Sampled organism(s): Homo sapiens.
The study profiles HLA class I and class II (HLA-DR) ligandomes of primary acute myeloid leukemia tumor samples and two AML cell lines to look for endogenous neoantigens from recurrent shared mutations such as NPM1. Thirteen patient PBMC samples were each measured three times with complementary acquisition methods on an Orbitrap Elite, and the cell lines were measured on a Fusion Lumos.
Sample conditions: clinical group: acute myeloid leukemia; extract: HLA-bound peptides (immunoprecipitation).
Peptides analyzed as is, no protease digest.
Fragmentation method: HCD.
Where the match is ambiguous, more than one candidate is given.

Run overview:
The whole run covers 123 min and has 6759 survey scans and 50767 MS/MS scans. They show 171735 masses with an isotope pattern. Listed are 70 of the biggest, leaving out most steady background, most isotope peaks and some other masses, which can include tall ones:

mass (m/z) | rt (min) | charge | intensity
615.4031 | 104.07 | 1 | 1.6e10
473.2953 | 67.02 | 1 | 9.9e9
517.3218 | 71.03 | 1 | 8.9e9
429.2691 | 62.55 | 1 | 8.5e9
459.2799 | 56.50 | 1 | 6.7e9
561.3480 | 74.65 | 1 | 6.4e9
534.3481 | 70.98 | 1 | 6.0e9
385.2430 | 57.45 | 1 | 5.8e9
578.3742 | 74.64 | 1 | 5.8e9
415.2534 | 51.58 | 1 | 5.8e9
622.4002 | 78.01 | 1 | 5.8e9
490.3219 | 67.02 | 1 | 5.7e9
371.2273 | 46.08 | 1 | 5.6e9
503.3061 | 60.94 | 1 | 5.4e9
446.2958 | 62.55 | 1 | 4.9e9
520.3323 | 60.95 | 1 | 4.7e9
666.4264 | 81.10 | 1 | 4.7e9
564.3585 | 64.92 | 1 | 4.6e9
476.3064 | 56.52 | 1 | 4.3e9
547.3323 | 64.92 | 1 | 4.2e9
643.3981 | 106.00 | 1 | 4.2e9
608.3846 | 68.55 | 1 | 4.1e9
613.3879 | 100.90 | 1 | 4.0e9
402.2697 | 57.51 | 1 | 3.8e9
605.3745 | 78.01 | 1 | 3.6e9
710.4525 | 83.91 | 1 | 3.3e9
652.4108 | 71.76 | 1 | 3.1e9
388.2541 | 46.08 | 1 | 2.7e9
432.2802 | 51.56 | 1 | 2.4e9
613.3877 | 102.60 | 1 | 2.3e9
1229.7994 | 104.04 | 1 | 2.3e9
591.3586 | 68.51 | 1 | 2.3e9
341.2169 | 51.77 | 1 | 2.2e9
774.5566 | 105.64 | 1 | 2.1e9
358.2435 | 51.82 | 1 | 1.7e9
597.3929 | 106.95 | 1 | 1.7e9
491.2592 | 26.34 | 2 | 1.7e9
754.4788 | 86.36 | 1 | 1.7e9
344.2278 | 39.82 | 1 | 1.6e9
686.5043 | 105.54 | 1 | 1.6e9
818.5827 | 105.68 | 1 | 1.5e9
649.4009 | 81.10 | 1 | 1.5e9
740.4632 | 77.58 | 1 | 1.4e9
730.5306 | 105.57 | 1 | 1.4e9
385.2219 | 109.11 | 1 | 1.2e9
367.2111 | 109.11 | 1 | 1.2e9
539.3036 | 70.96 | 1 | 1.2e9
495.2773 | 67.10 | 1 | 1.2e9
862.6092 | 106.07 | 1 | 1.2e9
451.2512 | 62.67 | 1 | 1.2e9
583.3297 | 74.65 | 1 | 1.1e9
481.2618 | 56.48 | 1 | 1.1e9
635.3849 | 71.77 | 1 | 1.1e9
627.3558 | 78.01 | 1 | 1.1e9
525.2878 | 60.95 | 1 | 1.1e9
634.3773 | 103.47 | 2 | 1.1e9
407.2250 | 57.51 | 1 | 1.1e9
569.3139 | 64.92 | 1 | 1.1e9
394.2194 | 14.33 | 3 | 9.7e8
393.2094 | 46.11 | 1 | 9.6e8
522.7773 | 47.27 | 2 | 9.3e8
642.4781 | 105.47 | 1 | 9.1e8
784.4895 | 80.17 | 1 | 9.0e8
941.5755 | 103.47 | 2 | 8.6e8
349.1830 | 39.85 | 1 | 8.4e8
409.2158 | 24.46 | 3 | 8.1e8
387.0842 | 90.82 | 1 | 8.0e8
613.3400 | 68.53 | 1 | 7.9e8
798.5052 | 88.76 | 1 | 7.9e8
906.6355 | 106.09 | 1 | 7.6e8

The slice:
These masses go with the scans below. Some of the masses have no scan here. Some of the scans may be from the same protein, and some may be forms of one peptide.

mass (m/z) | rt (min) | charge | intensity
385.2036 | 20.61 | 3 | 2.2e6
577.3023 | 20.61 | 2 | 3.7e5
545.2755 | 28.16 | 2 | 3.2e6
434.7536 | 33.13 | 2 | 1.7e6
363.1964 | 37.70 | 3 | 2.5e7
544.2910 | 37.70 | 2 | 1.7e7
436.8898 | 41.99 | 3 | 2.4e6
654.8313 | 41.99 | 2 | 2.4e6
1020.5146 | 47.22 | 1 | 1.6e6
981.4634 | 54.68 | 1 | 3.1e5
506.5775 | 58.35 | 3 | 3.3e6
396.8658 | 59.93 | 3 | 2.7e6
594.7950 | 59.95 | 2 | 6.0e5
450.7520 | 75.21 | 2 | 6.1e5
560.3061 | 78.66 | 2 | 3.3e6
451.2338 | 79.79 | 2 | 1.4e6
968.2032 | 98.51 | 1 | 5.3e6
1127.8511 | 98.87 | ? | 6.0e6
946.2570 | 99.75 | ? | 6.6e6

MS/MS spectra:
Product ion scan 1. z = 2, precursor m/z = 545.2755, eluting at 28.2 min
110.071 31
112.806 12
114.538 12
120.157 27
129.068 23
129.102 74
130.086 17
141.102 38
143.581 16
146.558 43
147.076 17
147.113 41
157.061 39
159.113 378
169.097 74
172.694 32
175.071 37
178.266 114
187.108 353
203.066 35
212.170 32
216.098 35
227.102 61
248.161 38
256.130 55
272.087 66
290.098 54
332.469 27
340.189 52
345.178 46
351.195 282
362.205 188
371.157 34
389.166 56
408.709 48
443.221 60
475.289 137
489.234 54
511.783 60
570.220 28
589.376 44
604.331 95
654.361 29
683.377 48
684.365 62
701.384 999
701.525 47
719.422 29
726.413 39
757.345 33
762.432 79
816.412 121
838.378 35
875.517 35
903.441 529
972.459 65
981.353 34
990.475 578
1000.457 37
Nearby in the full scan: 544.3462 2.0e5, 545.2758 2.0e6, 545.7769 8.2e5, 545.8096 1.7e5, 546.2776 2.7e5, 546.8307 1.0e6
Potential peptides:
#1 VSSDPEINTK (prob. 0.99)
Protein: Nuclear migration protein nudC (NUDC, Q9Y266)
Fragment annotation:
147.11,y1
248.16,y2
362.21,y3
475.29,y4
604.33,y5
701.38,y6
351.20,y6^2
816.41,y7
408.71,y7^2
903.44,y8
990.48,y9
187.11,b2
389.17,b4
129.10,y1-H2O
130.09,y1-NH3
345.18,y3-NH3
683.38,y6-H2O
443.22,y8-H2O^2
972.46,y9-H2O
169.10,b2-H2O
256.13,b3-H2O
371.16,b4-H2O
159.11,a2
147.08,internal SS-CO
157.06,internal SS-H2O
175.07,internal SS
203.07,internal SD
216.10,internal NT
227.10,internal PE
272.09,internal SSD-H2O
290.10,internal SSD
340.19,internal PEI

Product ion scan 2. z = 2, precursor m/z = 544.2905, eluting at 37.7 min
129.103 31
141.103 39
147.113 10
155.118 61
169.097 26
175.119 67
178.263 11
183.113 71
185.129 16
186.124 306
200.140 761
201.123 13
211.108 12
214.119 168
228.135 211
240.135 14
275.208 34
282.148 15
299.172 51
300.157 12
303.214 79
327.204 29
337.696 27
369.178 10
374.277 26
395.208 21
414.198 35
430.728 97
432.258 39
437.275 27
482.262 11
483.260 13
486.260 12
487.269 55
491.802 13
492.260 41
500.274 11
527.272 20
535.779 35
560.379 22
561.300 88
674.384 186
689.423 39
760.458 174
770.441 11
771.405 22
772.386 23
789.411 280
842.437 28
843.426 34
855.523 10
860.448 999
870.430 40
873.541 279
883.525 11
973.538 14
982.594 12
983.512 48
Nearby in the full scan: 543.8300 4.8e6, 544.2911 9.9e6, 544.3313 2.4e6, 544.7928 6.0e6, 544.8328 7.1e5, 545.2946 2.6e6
Potential peptides:
#1 NIADIEEKR (prob. 0.99)
Protein: Neutrophil cytosol factor 4 (NCF4, Q15080)
Fragment annotation:
175.12,y1
303.21,y2
432.26,y3
561.30,y4
674.38,y5
337.70,y5^2
789.41,y6
395.21,y6^2
860.45,y7
430.73,y7^2
973.54,y8
487.27,y8^2
228.14,b2
299.17,b3
414.20,b4
771.41,y6-H2O
772.39,y6-NH3
842.44,y7-H2O
843.43,y7-NH3
211.11,b2-NH3
282.15,b3-NH3
200.14,a2
535.78,precursor-NH3^2
185.13,internal IA
300.16,internal IAD
500.27,internal IEEK

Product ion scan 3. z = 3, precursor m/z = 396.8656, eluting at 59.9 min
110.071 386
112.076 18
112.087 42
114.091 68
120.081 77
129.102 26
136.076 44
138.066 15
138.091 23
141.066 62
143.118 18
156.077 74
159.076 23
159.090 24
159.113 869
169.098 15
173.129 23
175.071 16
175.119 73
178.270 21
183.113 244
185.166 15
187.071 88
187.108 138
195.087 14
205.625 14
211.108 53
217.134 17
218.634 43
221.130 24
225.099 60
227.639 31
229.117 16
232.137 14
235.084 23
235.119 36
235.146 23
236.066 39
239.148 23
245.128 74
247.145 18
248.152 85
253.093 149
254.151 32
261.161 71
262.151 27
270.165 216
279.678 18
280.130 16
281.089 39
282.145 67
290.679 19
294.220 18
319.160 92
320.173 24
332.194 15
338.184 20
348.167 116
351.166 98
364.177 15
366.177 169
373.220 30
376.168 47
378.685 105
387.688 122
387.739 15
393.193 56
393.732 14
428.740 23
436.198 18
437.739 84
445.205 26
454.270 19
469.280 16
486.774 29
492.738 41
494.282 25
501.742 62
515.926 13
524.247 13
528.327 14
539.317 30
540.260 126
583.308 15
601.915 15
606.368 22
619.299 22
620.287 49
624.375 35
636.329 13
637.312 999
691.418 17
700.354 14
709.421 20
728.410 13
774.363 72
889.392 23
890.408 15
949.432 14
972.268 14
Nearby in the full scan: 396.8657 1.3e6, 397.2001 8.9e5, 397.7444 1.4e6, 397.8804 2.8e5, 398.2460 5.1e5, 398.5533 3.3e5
Potential peptides:
#1 SVLDHPFMSR (prob. 0.99)
Protein: Serine/threonine-protein kinase PLK4 (PLK4, O00444)
Fragment annotation:
175.12,y1
262.15,y2
393.19,y3
540.26,y4
637.31,y5
319.16,y5^2
774.36,y6
387.69,y6^2
889.39,y7
445.21,y7^2
501.74,y8^2
187.11,b2
245.13,y2-NH3
376.17,y3-NH3
619.30,y5-H2O
620.29,y5-NH3
378.69,y6-H2O^2
436.20,y7-H2O^2
492.74,y8-H2O^2
169.10,b2-H2O
159.11,a2
225.10,internal DH-CO
229.12,internal LD
235.12,internal HP
253.09,internal DH
366.18,internal LDH
110.07,immonium H
112.09,immonium R-NH3
120.08,immonium F

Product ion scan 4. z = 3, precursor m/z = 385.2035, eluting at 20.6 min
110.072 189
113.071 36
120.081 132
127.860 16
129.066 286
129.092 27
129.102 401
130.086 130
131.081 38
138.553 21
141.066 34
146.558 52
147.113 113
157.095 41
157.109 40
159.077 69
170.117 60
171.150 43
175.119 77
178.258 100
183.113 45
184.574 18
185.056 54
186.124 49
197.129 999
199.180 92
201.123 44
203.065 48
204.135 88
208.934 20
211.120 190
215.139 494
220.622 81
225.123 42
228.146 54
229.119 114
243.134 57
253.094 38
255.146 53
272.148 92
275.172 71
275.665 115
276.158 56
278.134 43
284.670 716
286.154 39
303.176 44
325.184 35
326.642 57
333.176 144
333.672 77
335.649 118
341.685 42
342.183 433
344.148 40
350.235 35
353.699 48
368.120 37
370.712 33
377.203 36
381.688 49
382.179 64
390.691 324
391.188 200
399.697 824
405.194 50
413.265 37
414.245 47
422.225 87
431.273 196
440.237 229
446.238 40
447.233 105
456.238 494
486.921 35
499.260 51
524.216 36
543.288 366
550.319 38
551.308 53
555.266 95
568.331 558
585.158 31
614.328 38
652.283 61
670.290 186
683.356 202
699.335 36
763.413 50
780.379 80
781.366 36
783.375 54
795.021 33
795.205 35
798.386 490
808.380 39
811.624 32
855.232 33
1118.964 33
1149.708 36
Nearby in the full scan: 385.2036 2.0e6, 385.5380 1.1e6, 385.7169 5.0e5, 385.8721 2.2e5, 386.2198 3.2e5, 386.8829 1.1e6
Potential peptides:
#1 EIIDDHRAGK (prob. 0.99)
Protein: Small ribosomal subunit protein uS8 (RPS15A, P62244)
Fragment annotation:
147.11,y1
204.14,y2
275.17,y3
431.27,y4
568.33,y5
284.67,y5^2
683.36,y6
342.18,y6^2
798.39,y7
399.70,y7^2
456.24,y8^2
243.13,b2
129.10,y1-H2O
130.09,y1-NH3
186.12,y2-H2O
413.27,y4-H2O
414.25,y4-NH3
551.31,y5-NH3
276.16,y5-NH3^2
333.18,y6-H2O^2
333.67,y6-NH3^2
780.38,y7-H2O
781.37,y7-NH3
390.69,y7-H2O^2
447.23,y8-H2O^2
225.12,b2-H2O
215.14,a2
129.07,internal AG
201.12,internal ID-CO
228.15,internal RA
229.12,internal ID
253.09,internal DH
344.15,internal IDD
368.12,internal DDH
422.23,internal HRAG
110.07,immonium H

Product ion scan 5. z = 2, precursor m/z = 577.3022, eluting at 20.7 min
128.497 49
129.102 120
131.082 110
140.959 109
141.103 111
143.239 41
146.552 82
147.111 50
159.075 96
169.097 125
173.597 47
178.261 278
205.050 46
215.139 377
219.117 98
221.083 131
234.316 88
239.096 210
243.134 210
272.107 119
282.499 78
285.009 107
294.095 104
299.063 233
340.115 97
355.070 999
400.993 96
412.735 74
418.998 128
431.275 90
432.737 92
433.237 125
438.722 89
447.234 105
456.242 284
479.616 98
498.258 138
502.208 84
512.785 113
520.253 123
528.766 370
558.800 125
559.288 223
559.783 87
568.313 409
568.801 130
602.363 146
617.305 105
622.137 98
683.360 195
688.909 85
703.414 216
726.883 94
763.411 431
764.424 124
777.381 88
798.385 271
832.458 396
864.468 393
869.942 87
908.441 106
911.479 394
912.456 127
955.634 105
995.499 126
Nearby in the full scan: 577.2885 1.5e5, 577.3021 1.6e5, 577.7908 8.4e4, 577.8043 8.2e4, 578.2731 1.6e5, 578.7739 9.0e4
Same neutral mass as scan 4, at another charge and at about the same time. Recurring here: scan 4's b2, y1, y4, y6, y7 and y8^2.
Potential peptides:
#1 EIIDDHRAGK (prob. 0.99)
Protein: Small ribosomal subunit protein uS8 (RPS15A, P62244)
Fragment annotation:
147.11,y1
431.28,y4
683.36,y6
798.39,y7
911.48,y8
456.24,y8^2
512.79,y9^2
243.13,b2
129.10,y1-H2O
447.23,y8-H2O^2
215.14,a2

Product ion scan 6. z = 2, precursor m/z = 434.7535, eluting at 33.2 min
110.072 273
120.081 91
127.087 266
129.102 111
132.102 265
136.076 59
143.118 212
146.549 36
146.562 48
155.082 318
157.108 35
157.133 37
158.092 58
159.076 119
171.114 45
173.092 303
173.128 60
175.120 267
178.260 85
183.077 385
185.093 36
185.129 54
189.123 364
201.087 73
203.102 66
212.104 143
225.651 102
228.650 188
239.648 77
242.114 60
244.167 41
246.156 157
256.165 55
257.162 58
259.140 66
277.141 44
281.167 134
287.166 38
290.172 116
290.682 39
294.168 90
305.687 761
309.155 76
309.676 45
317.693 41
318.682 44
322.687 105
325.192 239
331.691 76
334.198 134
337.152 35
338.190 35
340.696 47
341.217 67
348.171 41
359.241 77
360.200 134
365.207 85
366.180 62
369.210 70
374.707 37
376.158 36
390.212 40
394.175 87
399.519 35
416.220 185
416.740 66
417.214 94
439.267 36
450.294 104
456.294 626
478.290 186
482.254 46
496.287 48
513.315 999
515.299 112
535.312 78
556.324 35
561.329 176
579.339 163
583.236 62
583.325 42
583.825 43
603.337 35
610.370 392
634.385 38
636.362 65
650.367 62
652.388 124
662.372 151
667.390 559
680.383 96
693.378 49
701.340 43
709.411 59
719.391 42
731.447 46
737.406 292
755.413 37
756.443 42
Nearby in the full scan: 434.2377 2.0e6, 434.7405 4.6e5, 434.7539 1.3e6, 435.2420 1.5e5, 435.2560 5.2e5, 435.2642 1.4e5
Potential peptides:
#1 HRAITTGL (prob. 0.99)
Protein: Translin-associated protein X (TSNAX, Q99598)
Fragment annotation:
132.10,y1
189.12,y2
290.17,y3
731.45,y7
294.17,b2
365.21,b3
478.29,b4
239.65,b4^2
579.34,b5
680.38,b6
340.70,b6^2
737.41,b7
369.21,b7^2
171.11,y2-H2O
277.14,b2-NH3
561.33,b5-H2O
281.17,b5-H2O^2
662.37,b6-H2O
331.69,b6-H2O^2
719.39,b7-H2O
360.20,b7-H2O^2
450.29,a4
652.39,a6
709.41,a7
110.07,immonium H

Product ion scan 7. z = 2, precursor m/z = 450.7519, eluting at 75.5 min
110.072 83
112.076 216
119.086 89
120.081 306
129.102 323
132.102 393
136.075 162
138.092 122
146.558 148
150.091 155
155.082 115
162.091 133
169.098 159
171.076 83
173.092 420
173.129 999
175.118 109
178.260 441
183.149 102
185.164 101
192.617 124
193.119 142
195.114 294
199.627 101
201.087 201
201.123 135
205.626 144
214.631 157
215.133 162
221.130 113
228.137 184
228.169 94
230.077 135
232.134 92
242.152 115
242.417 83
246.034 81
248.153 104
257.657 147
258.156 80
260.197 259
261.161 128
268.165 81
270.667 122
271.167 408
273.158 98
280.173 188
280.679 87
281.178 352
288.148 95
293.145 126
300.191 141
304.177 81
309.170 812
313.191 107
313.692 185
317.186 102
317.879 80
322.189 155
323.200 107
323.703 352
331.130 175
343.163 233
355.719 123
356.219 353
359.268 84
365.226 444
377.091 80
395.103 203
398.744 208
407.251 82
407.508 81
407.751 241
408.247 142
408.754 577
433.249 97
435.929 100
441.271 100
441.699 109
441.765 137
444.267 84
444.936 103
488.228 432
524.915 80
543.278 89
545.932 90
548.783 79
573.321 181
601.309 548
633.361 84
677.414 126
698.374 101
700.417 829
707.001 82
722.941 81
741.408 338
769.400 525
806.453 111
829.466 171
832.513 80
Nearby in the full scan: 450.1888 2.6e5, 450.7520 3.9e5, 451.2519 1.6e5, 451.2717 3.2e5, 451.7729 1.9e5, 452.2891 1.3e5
Potential peptides:
#1 AEMRIPAL (prob. 0.99)
Protein: Neutrophil cytosol factor 4 (NCF4, Q15080)
Fragment annotation:
132.10,y1
300.19,y3
700.42,y6
829.47,y7
201.09,b2
488.23,b4
601.31,b5
698.37,b6
769.40,b7
173.09,a2
573.32,a5
741.41,a7

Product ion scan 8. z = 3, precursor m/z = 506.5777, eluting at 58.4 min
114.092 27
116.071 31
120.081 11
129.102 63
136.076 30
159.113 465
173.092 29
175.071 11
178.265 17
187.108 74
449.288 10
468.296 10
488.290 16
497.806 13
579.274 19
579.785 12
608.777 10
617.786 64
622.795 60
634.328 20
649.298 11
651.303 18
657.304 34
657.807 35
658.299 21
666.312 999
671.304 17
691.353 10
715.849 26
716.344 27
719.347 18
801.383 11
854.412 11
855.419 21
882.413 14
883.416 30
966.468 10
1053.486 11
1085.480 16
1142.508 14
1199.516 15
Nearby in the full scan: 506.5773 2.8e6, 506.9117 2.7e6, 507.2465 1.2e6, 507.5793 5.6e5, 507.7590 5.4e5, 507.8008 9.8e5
Potential peptides:
#1 SVSSSSYRRMFGGP (prob. 0.99)
Protein: Vimentin (VIM, P08670)
Fragment annotation:
116.07,y1
173.09,y2
579.27,y10^2
622.80,y11^2
666.31,y12^2
715.85,y13^2
187.11,b2
966.47,y8-NH3
1053.49,y9-NH3
657.30,y12-H2O^2
159.11,a2
175.07,internal SS
120.08,immonium F
136.08,immonium Y
657.81,y12-H2O^2+i

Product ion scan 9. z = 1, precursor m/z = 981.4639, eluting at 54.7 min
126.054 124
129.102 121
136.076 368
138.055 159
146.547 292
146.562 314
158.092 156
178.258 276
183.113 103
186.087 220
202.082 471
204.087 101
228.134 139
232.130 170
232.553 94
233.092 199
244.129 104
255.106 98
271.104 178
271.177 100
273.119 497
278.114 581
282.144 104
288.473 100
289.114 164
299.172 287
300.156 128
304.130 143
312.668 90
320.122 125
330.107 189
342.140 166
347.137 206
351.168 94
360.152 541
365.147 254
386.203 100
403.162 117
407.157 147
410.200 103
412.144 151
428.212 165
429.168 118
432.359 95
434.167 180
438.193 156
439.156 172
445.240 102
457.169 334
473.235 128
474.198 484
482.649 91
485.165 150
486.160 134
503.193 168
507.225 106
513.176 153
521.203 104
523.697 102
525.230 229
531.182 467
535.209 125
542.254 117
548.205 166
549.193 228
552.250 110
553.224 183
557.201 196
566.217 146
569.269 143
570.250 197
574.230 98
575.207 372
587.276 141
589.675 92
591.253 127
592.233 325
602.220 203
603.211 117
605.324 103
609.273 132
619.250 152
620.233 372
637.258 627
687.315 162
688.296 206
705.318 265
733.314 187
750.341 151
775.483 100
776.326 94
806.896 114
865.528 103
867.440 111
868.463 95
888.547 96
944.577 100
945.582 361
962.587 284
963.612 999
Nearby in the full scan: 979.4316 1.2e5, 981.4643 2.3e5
Potential peptides:
#1 YNSSNALNV (prob. 0.90)
Protein: Serine/threonine-protein kinase PAK 1 (PAK1, Q13153)
Fragment annotation:
232.13,y2
278.11,b2
365.15,b3
566.22,b5
637.26,b6
750.34,b7
434.17,b4-H2O
548.21,b5-H2O
549.19,b5-NH3
619.25,b6-H2O
620.23,b6-NH3
733.31,b7-NH3
136.08,immonium Y

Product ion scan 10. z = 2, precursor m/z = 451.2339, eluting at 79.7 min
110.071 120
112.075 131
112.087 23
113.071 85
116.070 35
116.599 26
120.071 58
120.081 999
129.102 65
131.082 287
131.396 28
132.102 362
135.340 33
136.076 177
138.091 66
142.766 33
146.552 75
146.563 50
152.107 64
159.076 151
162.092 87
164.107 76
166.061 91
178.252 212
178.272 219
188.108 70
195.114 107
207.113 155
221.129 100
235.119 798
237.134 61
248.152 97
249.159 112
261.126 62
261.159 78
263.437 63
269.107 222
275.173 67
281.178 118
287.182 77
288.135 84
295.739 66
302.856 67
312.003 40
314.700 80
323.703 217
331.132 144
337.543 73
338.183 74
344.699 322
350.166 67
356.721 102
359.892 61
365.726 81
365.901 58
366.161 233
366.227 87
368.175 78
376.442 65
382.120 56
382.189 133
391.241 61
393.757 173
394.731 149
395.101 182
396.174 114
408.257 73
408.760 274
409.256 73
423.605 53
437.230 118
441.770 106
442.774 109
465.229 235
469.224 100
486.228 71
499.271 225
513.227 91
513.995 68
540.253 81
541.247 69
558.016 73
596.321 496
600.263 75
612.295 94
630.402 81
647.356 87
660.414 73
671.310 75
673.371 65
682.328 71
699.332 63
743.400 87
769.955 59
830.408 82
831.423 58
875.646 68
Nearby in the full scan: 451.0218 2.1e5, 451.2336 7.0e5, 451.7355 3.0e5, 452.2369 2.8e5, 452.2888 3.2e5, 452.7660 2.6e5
Potential peptides:
#1 ASFPHMVL (prob. 0.99)
Protein: Mediator of RNA polymerase II transcription subunit 23 (MED23, Q9ULK4)
Fragment annotation:
132.10,y1
499.27,y4
596.32,y5
743.40,y6
830.41,y7
159.08,b2
540.25,b5
671.31,b6
288.14,b3-H2O
131.08,a2
366.16,internal PHM
368.18,internal HMV
382.19,internal FPH
465.23,internal PHMV
513.23,internal FPHM
110.07,immonium H
120.08,immonium F

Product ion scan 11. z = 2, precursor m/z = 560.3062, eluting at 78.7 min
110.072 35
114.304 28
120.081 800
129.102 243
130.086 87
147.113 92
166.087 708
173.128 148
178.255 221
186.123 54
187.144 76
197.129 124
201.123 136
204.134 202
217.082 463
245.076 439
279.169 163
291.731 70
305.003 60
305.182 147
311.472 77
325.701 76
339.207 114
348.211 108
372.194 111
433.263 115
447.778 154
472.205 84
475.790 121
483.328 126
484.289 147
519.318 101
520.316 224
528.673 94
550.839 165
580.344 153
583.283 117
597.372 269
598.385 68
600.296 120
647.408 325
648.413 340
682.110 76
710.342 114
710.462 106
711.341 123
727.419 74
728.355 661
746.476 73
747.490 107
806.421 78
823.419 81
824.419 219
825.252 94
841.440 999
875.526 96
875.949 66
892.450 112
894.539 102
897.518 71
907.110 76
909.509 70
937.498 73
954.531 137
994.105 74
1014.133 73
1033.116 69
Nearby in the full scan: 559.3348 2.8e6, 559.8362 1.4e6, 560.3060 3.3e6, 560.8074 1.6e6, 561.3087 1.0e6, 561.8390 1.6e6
Potential peptides:
#1 DEINKQLIF (prob. 0.99)
Protein: Translin-associated protein X (TSNAX, Q99598)
Fragment annotation:
166.09,y1
279.17,y2
520.32,y4
648.41,y5
875.53,y7
245.08,b2
472.21,b4
600.30,b5
728.36,b6
841.44,b7
954.53,b8
583.28,b5-NH3
710.34,b6-H2O
711.34,b6-NH3
823.42,b7-H2O
824.42,b7-NH3
937.50,b8-NH3
217.08,a2
483.33,internal KQLI
484.29,internal INKQ
120.08,immonium F

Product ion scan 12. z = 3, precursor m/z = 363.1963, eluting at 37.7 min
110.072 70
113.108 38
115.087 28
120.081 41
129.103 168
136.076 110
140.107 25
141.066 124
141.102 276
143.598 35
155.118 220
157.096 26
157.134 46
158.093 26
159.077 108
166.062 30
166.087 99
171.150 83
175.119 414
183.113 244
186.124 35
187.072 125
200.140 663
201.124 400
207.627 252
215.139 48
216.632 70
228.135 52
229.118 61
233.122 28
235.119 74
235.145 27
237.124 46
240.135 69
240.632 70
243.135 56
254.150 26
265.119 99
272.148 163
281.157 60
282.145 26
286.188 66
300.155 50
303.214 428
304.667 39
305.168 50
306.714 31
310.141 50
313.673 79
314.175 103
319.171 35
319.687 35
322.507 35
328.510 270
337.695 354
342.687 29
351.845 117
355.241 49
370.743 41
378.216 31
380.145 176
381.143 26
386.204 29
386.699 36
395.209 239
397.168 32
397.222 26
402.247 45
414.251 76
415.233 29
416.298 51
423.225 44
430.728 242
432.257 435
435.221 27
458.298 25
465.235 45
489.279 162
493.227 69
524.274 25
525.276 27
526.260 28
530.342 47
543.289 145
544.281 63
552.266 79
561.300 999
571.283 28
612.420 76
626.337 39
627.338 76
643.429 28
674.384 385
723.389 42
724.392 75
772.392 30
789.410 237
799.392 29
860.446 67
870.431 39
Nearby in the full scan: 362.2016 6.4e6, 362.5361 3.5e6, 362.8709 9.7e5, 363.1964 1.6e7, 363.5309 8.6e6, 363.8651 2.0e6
The same neutral mass as scan 2, in a different charge state and at about the same time. The peaks in common include that scan's y3, y4, y5, y5^2, y6, y6^2, y7 and y7^2.
Potential peptides:
#1 NIADIEEKR (prob. 0.99)
Protein: Neutrophil cytosol factor 4 (NCF4, Q15080)
Fragment annotation:
175.12,y1
303.21,y2
432.26,y3
216.63,y3^2
561.30,y4
281.16,y4^2
674.38,y5
337.70,y5^2
789.41,y6
395.21,y6^2
860.45,y7
430.73,y7^2
228.14,b2
158.09,y1-NH3
286.19,y2-NH3
143.60,y2-NH3^2
414.25,y3-H2O
415.23,y3-NH3
207.63,y3-H2O^2
543.29,y4-H2O
272.15,y4-H2O^2
772.39,y6-NH3
386.20,y6-H2O^2
386.70,y6-NH3^2
282.15,b3-NH3
397.17,b4-NH3
200.14,a2
159.08,internal AD-CO
187.07,internal AD
201.12,internal DI-CO
215.14,internal IE-CO
229.12,internal DI
243.14,internal IE
300.16,internal IAD

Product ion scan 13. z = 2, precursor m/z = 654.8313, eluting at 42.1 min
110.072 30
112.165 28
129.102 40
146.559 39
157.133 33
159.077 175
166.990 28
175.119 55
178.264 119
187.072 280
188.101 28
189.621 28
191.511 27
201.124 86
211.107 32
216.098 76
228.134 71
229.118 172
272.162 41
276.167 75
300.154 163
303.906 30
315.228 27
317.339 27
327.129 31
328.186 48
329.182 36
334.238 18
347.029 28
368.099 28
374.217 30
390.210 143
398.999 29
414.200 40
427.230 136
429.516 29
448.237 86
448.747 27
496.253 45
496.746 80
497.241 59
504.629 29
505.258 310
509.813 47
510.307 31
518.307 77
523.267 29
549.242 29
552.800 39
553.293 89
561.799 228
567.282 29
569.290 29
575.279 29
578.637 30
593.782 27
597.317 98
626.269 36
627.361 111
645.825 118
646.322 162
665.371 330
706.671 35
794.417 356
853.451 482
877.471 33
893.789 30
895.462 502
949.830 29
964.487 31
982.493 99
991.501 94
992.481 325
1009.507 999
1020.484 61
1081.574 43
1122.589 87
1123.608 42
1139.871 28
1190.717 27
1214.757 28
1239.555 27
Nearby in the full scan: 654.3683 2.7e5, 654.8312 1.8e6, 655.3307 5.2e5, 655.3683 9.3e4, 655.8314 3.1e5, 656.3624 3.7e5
Potential peptides:
#1 DAINTEFKNTR (prob. 0.99)
Protein: Vimentin (VIM, P08670)
Fragment annotation:
175.12,y1
276.17,y2
390.21,y3
518.31,y4
665.37,y5
794.42,y6
895.46,y7
448.24,y7^2
1009.51,y8
505.26,y8^2
1122.59,y9
561.80,y9^2
597.32,y10^2
187.07,b2
300.15,b3
414.20,b4
991.50,y8-H2O
992.48,y8-NH3
496.25,y8-H2O^2
496.75,y8-NH3^2
552.80,y9-H2O^2
553.29,y9-NH3^2
497.24,b5-H2O
159.08,a2
272.16,a3
645.83,precursor-H2O^2
646.32,precursor-NH3^2
216.10,internal NT
228.13,internal IN
329.18,internal INT

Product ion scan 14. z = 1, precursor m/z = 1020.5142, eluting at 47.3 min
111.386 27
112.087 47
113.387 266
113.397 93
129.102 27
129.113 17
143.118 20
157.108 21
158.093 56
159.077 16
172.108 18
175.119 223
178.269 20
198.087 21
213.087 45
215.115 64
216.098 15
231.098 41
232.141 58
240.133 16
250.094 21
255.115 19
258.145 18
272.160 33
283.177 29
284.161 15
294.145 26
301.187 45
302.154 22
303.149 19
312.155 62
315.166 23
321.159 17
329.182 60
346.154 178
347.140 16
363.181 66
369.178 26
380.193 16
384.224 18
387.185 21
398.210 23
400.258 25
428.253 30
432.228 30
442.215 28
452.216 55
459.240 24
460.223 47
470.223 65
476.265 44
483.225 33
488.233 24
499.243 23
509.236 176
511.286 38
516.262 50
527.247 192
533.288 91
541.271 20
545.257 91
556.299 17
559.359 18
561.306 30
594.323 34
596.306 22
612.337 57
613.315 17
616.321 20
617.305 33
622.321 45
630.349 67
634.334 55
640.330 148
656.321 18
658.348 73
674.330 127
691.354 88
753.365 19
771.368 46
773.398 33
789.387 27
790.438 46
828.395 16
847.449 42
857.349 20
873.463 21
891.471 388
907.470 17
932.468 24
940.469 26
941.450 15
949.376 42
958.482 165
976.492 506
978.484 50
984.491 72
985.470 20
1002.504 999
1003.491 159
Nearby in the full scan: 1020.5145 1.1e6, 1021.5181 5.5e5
Potential peptides:
#1 ETVGTGIMGR (prob. 0.99)
Protein: Type II inositol 1,4,5-trisphosphate 5-phosphatase (INPP5B, P32019)
Fragment annotation:
175.12,y1
232.14,y2
363.18,y3
476.27,y4
533.29,y5
634.33,y6
691.35,y7
891.47,y9
231.10,b2
387.19,b4
488.23,b5
545.26,b6
658.35,b7
789.39,b8
157.11,y1-H2O
516.26,y5-NH3
616.32,y6-H2O
617.31,y6-NH3
674.33,y7-NH3
773.40,y8-NH3
873.46,y9-H2O
470.22,b5-H2O
527.25,b6-H2O
640.33,b7-H2O
771.37,b8-H2O
828.40,b9-H2O
630.35,a7
1002.50,precursor-H2O
1003.49,precursor-NH3
159.08,internal GT
198.09,internal GTG-H2O
216.10,internal GTG
240.13,internal TVG-H2O
258.15,internal TVG
272.16,internal TGI
302.15,internal GIM
315.17,internal VGTG
329.18,internal GTGI
112.09,immonium R-NH3
129.11,immonium R

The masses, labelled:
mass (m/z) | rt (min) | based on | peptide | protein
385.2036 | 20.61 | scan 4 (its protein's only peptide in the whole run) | EIIDDHRAGK | RPS15A (rests on one peptide)
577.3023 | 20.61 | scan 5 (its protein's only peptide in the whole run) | EIIDDHRAGK | RPS15A (rests on one peptide)
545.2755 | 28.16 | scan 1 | VSSDPEINTK | NUDC
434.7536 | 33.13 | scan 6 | HRAITTGL | TSNAX
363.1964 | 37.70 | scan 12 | NIADIEEKR | NCF4
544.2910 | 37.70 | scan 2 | NIADIEEKR | NCF4
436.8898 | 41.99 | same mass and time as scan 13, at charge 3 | DAINTEFKNTR | VIM
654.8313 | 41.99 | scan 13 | DAINTEFKNTR | VIM
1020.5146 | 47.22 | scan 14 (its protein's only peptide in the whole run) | ETVGTGIMGR | INPP5B (rests on one peptide)
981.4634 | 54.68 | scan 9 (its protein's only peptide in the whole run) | YNSSNALNV | PAK1 (rests on one peptide)
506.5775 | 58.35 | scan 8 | SVSSSSYRRMFGGP | VIM
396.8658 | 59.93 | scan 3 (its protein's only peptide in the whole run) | SVLDHPFMSR | PLK4 (rests on one peptide)
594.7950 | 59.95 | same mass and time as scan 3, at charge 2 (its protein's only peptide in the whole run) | SVLDHPFMSR | PLK4 (rests on one peptide)
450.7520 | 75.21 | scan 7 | AEMRIPAL | NCF4
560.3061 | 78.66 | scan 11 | DEINKQLIF | TSNAX
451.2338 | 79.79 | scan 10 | ASFPHMVL | MED23
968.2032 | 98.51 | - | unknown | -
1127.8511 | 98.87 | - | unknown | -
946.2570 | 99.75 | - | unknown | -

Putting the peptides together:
- Scans 2, 7 and 12: 2 peptides of Neutrophil cytosol factor 4 (NCF4, Q15080). These scans cover residues 25-33 and 102-109 of its 339 residues.
- Scans 6 and 11: 2 peptides of Translin-associated protein X (TSNAX, Q99598). These scans cover residues 117-124 and 146-154 of its 290 residues.
- Scans 8 and 13: 2 peptides of Vimentin (VIM, P08670). These scans cover residues 5-18 and 90-100 of its 466 residues.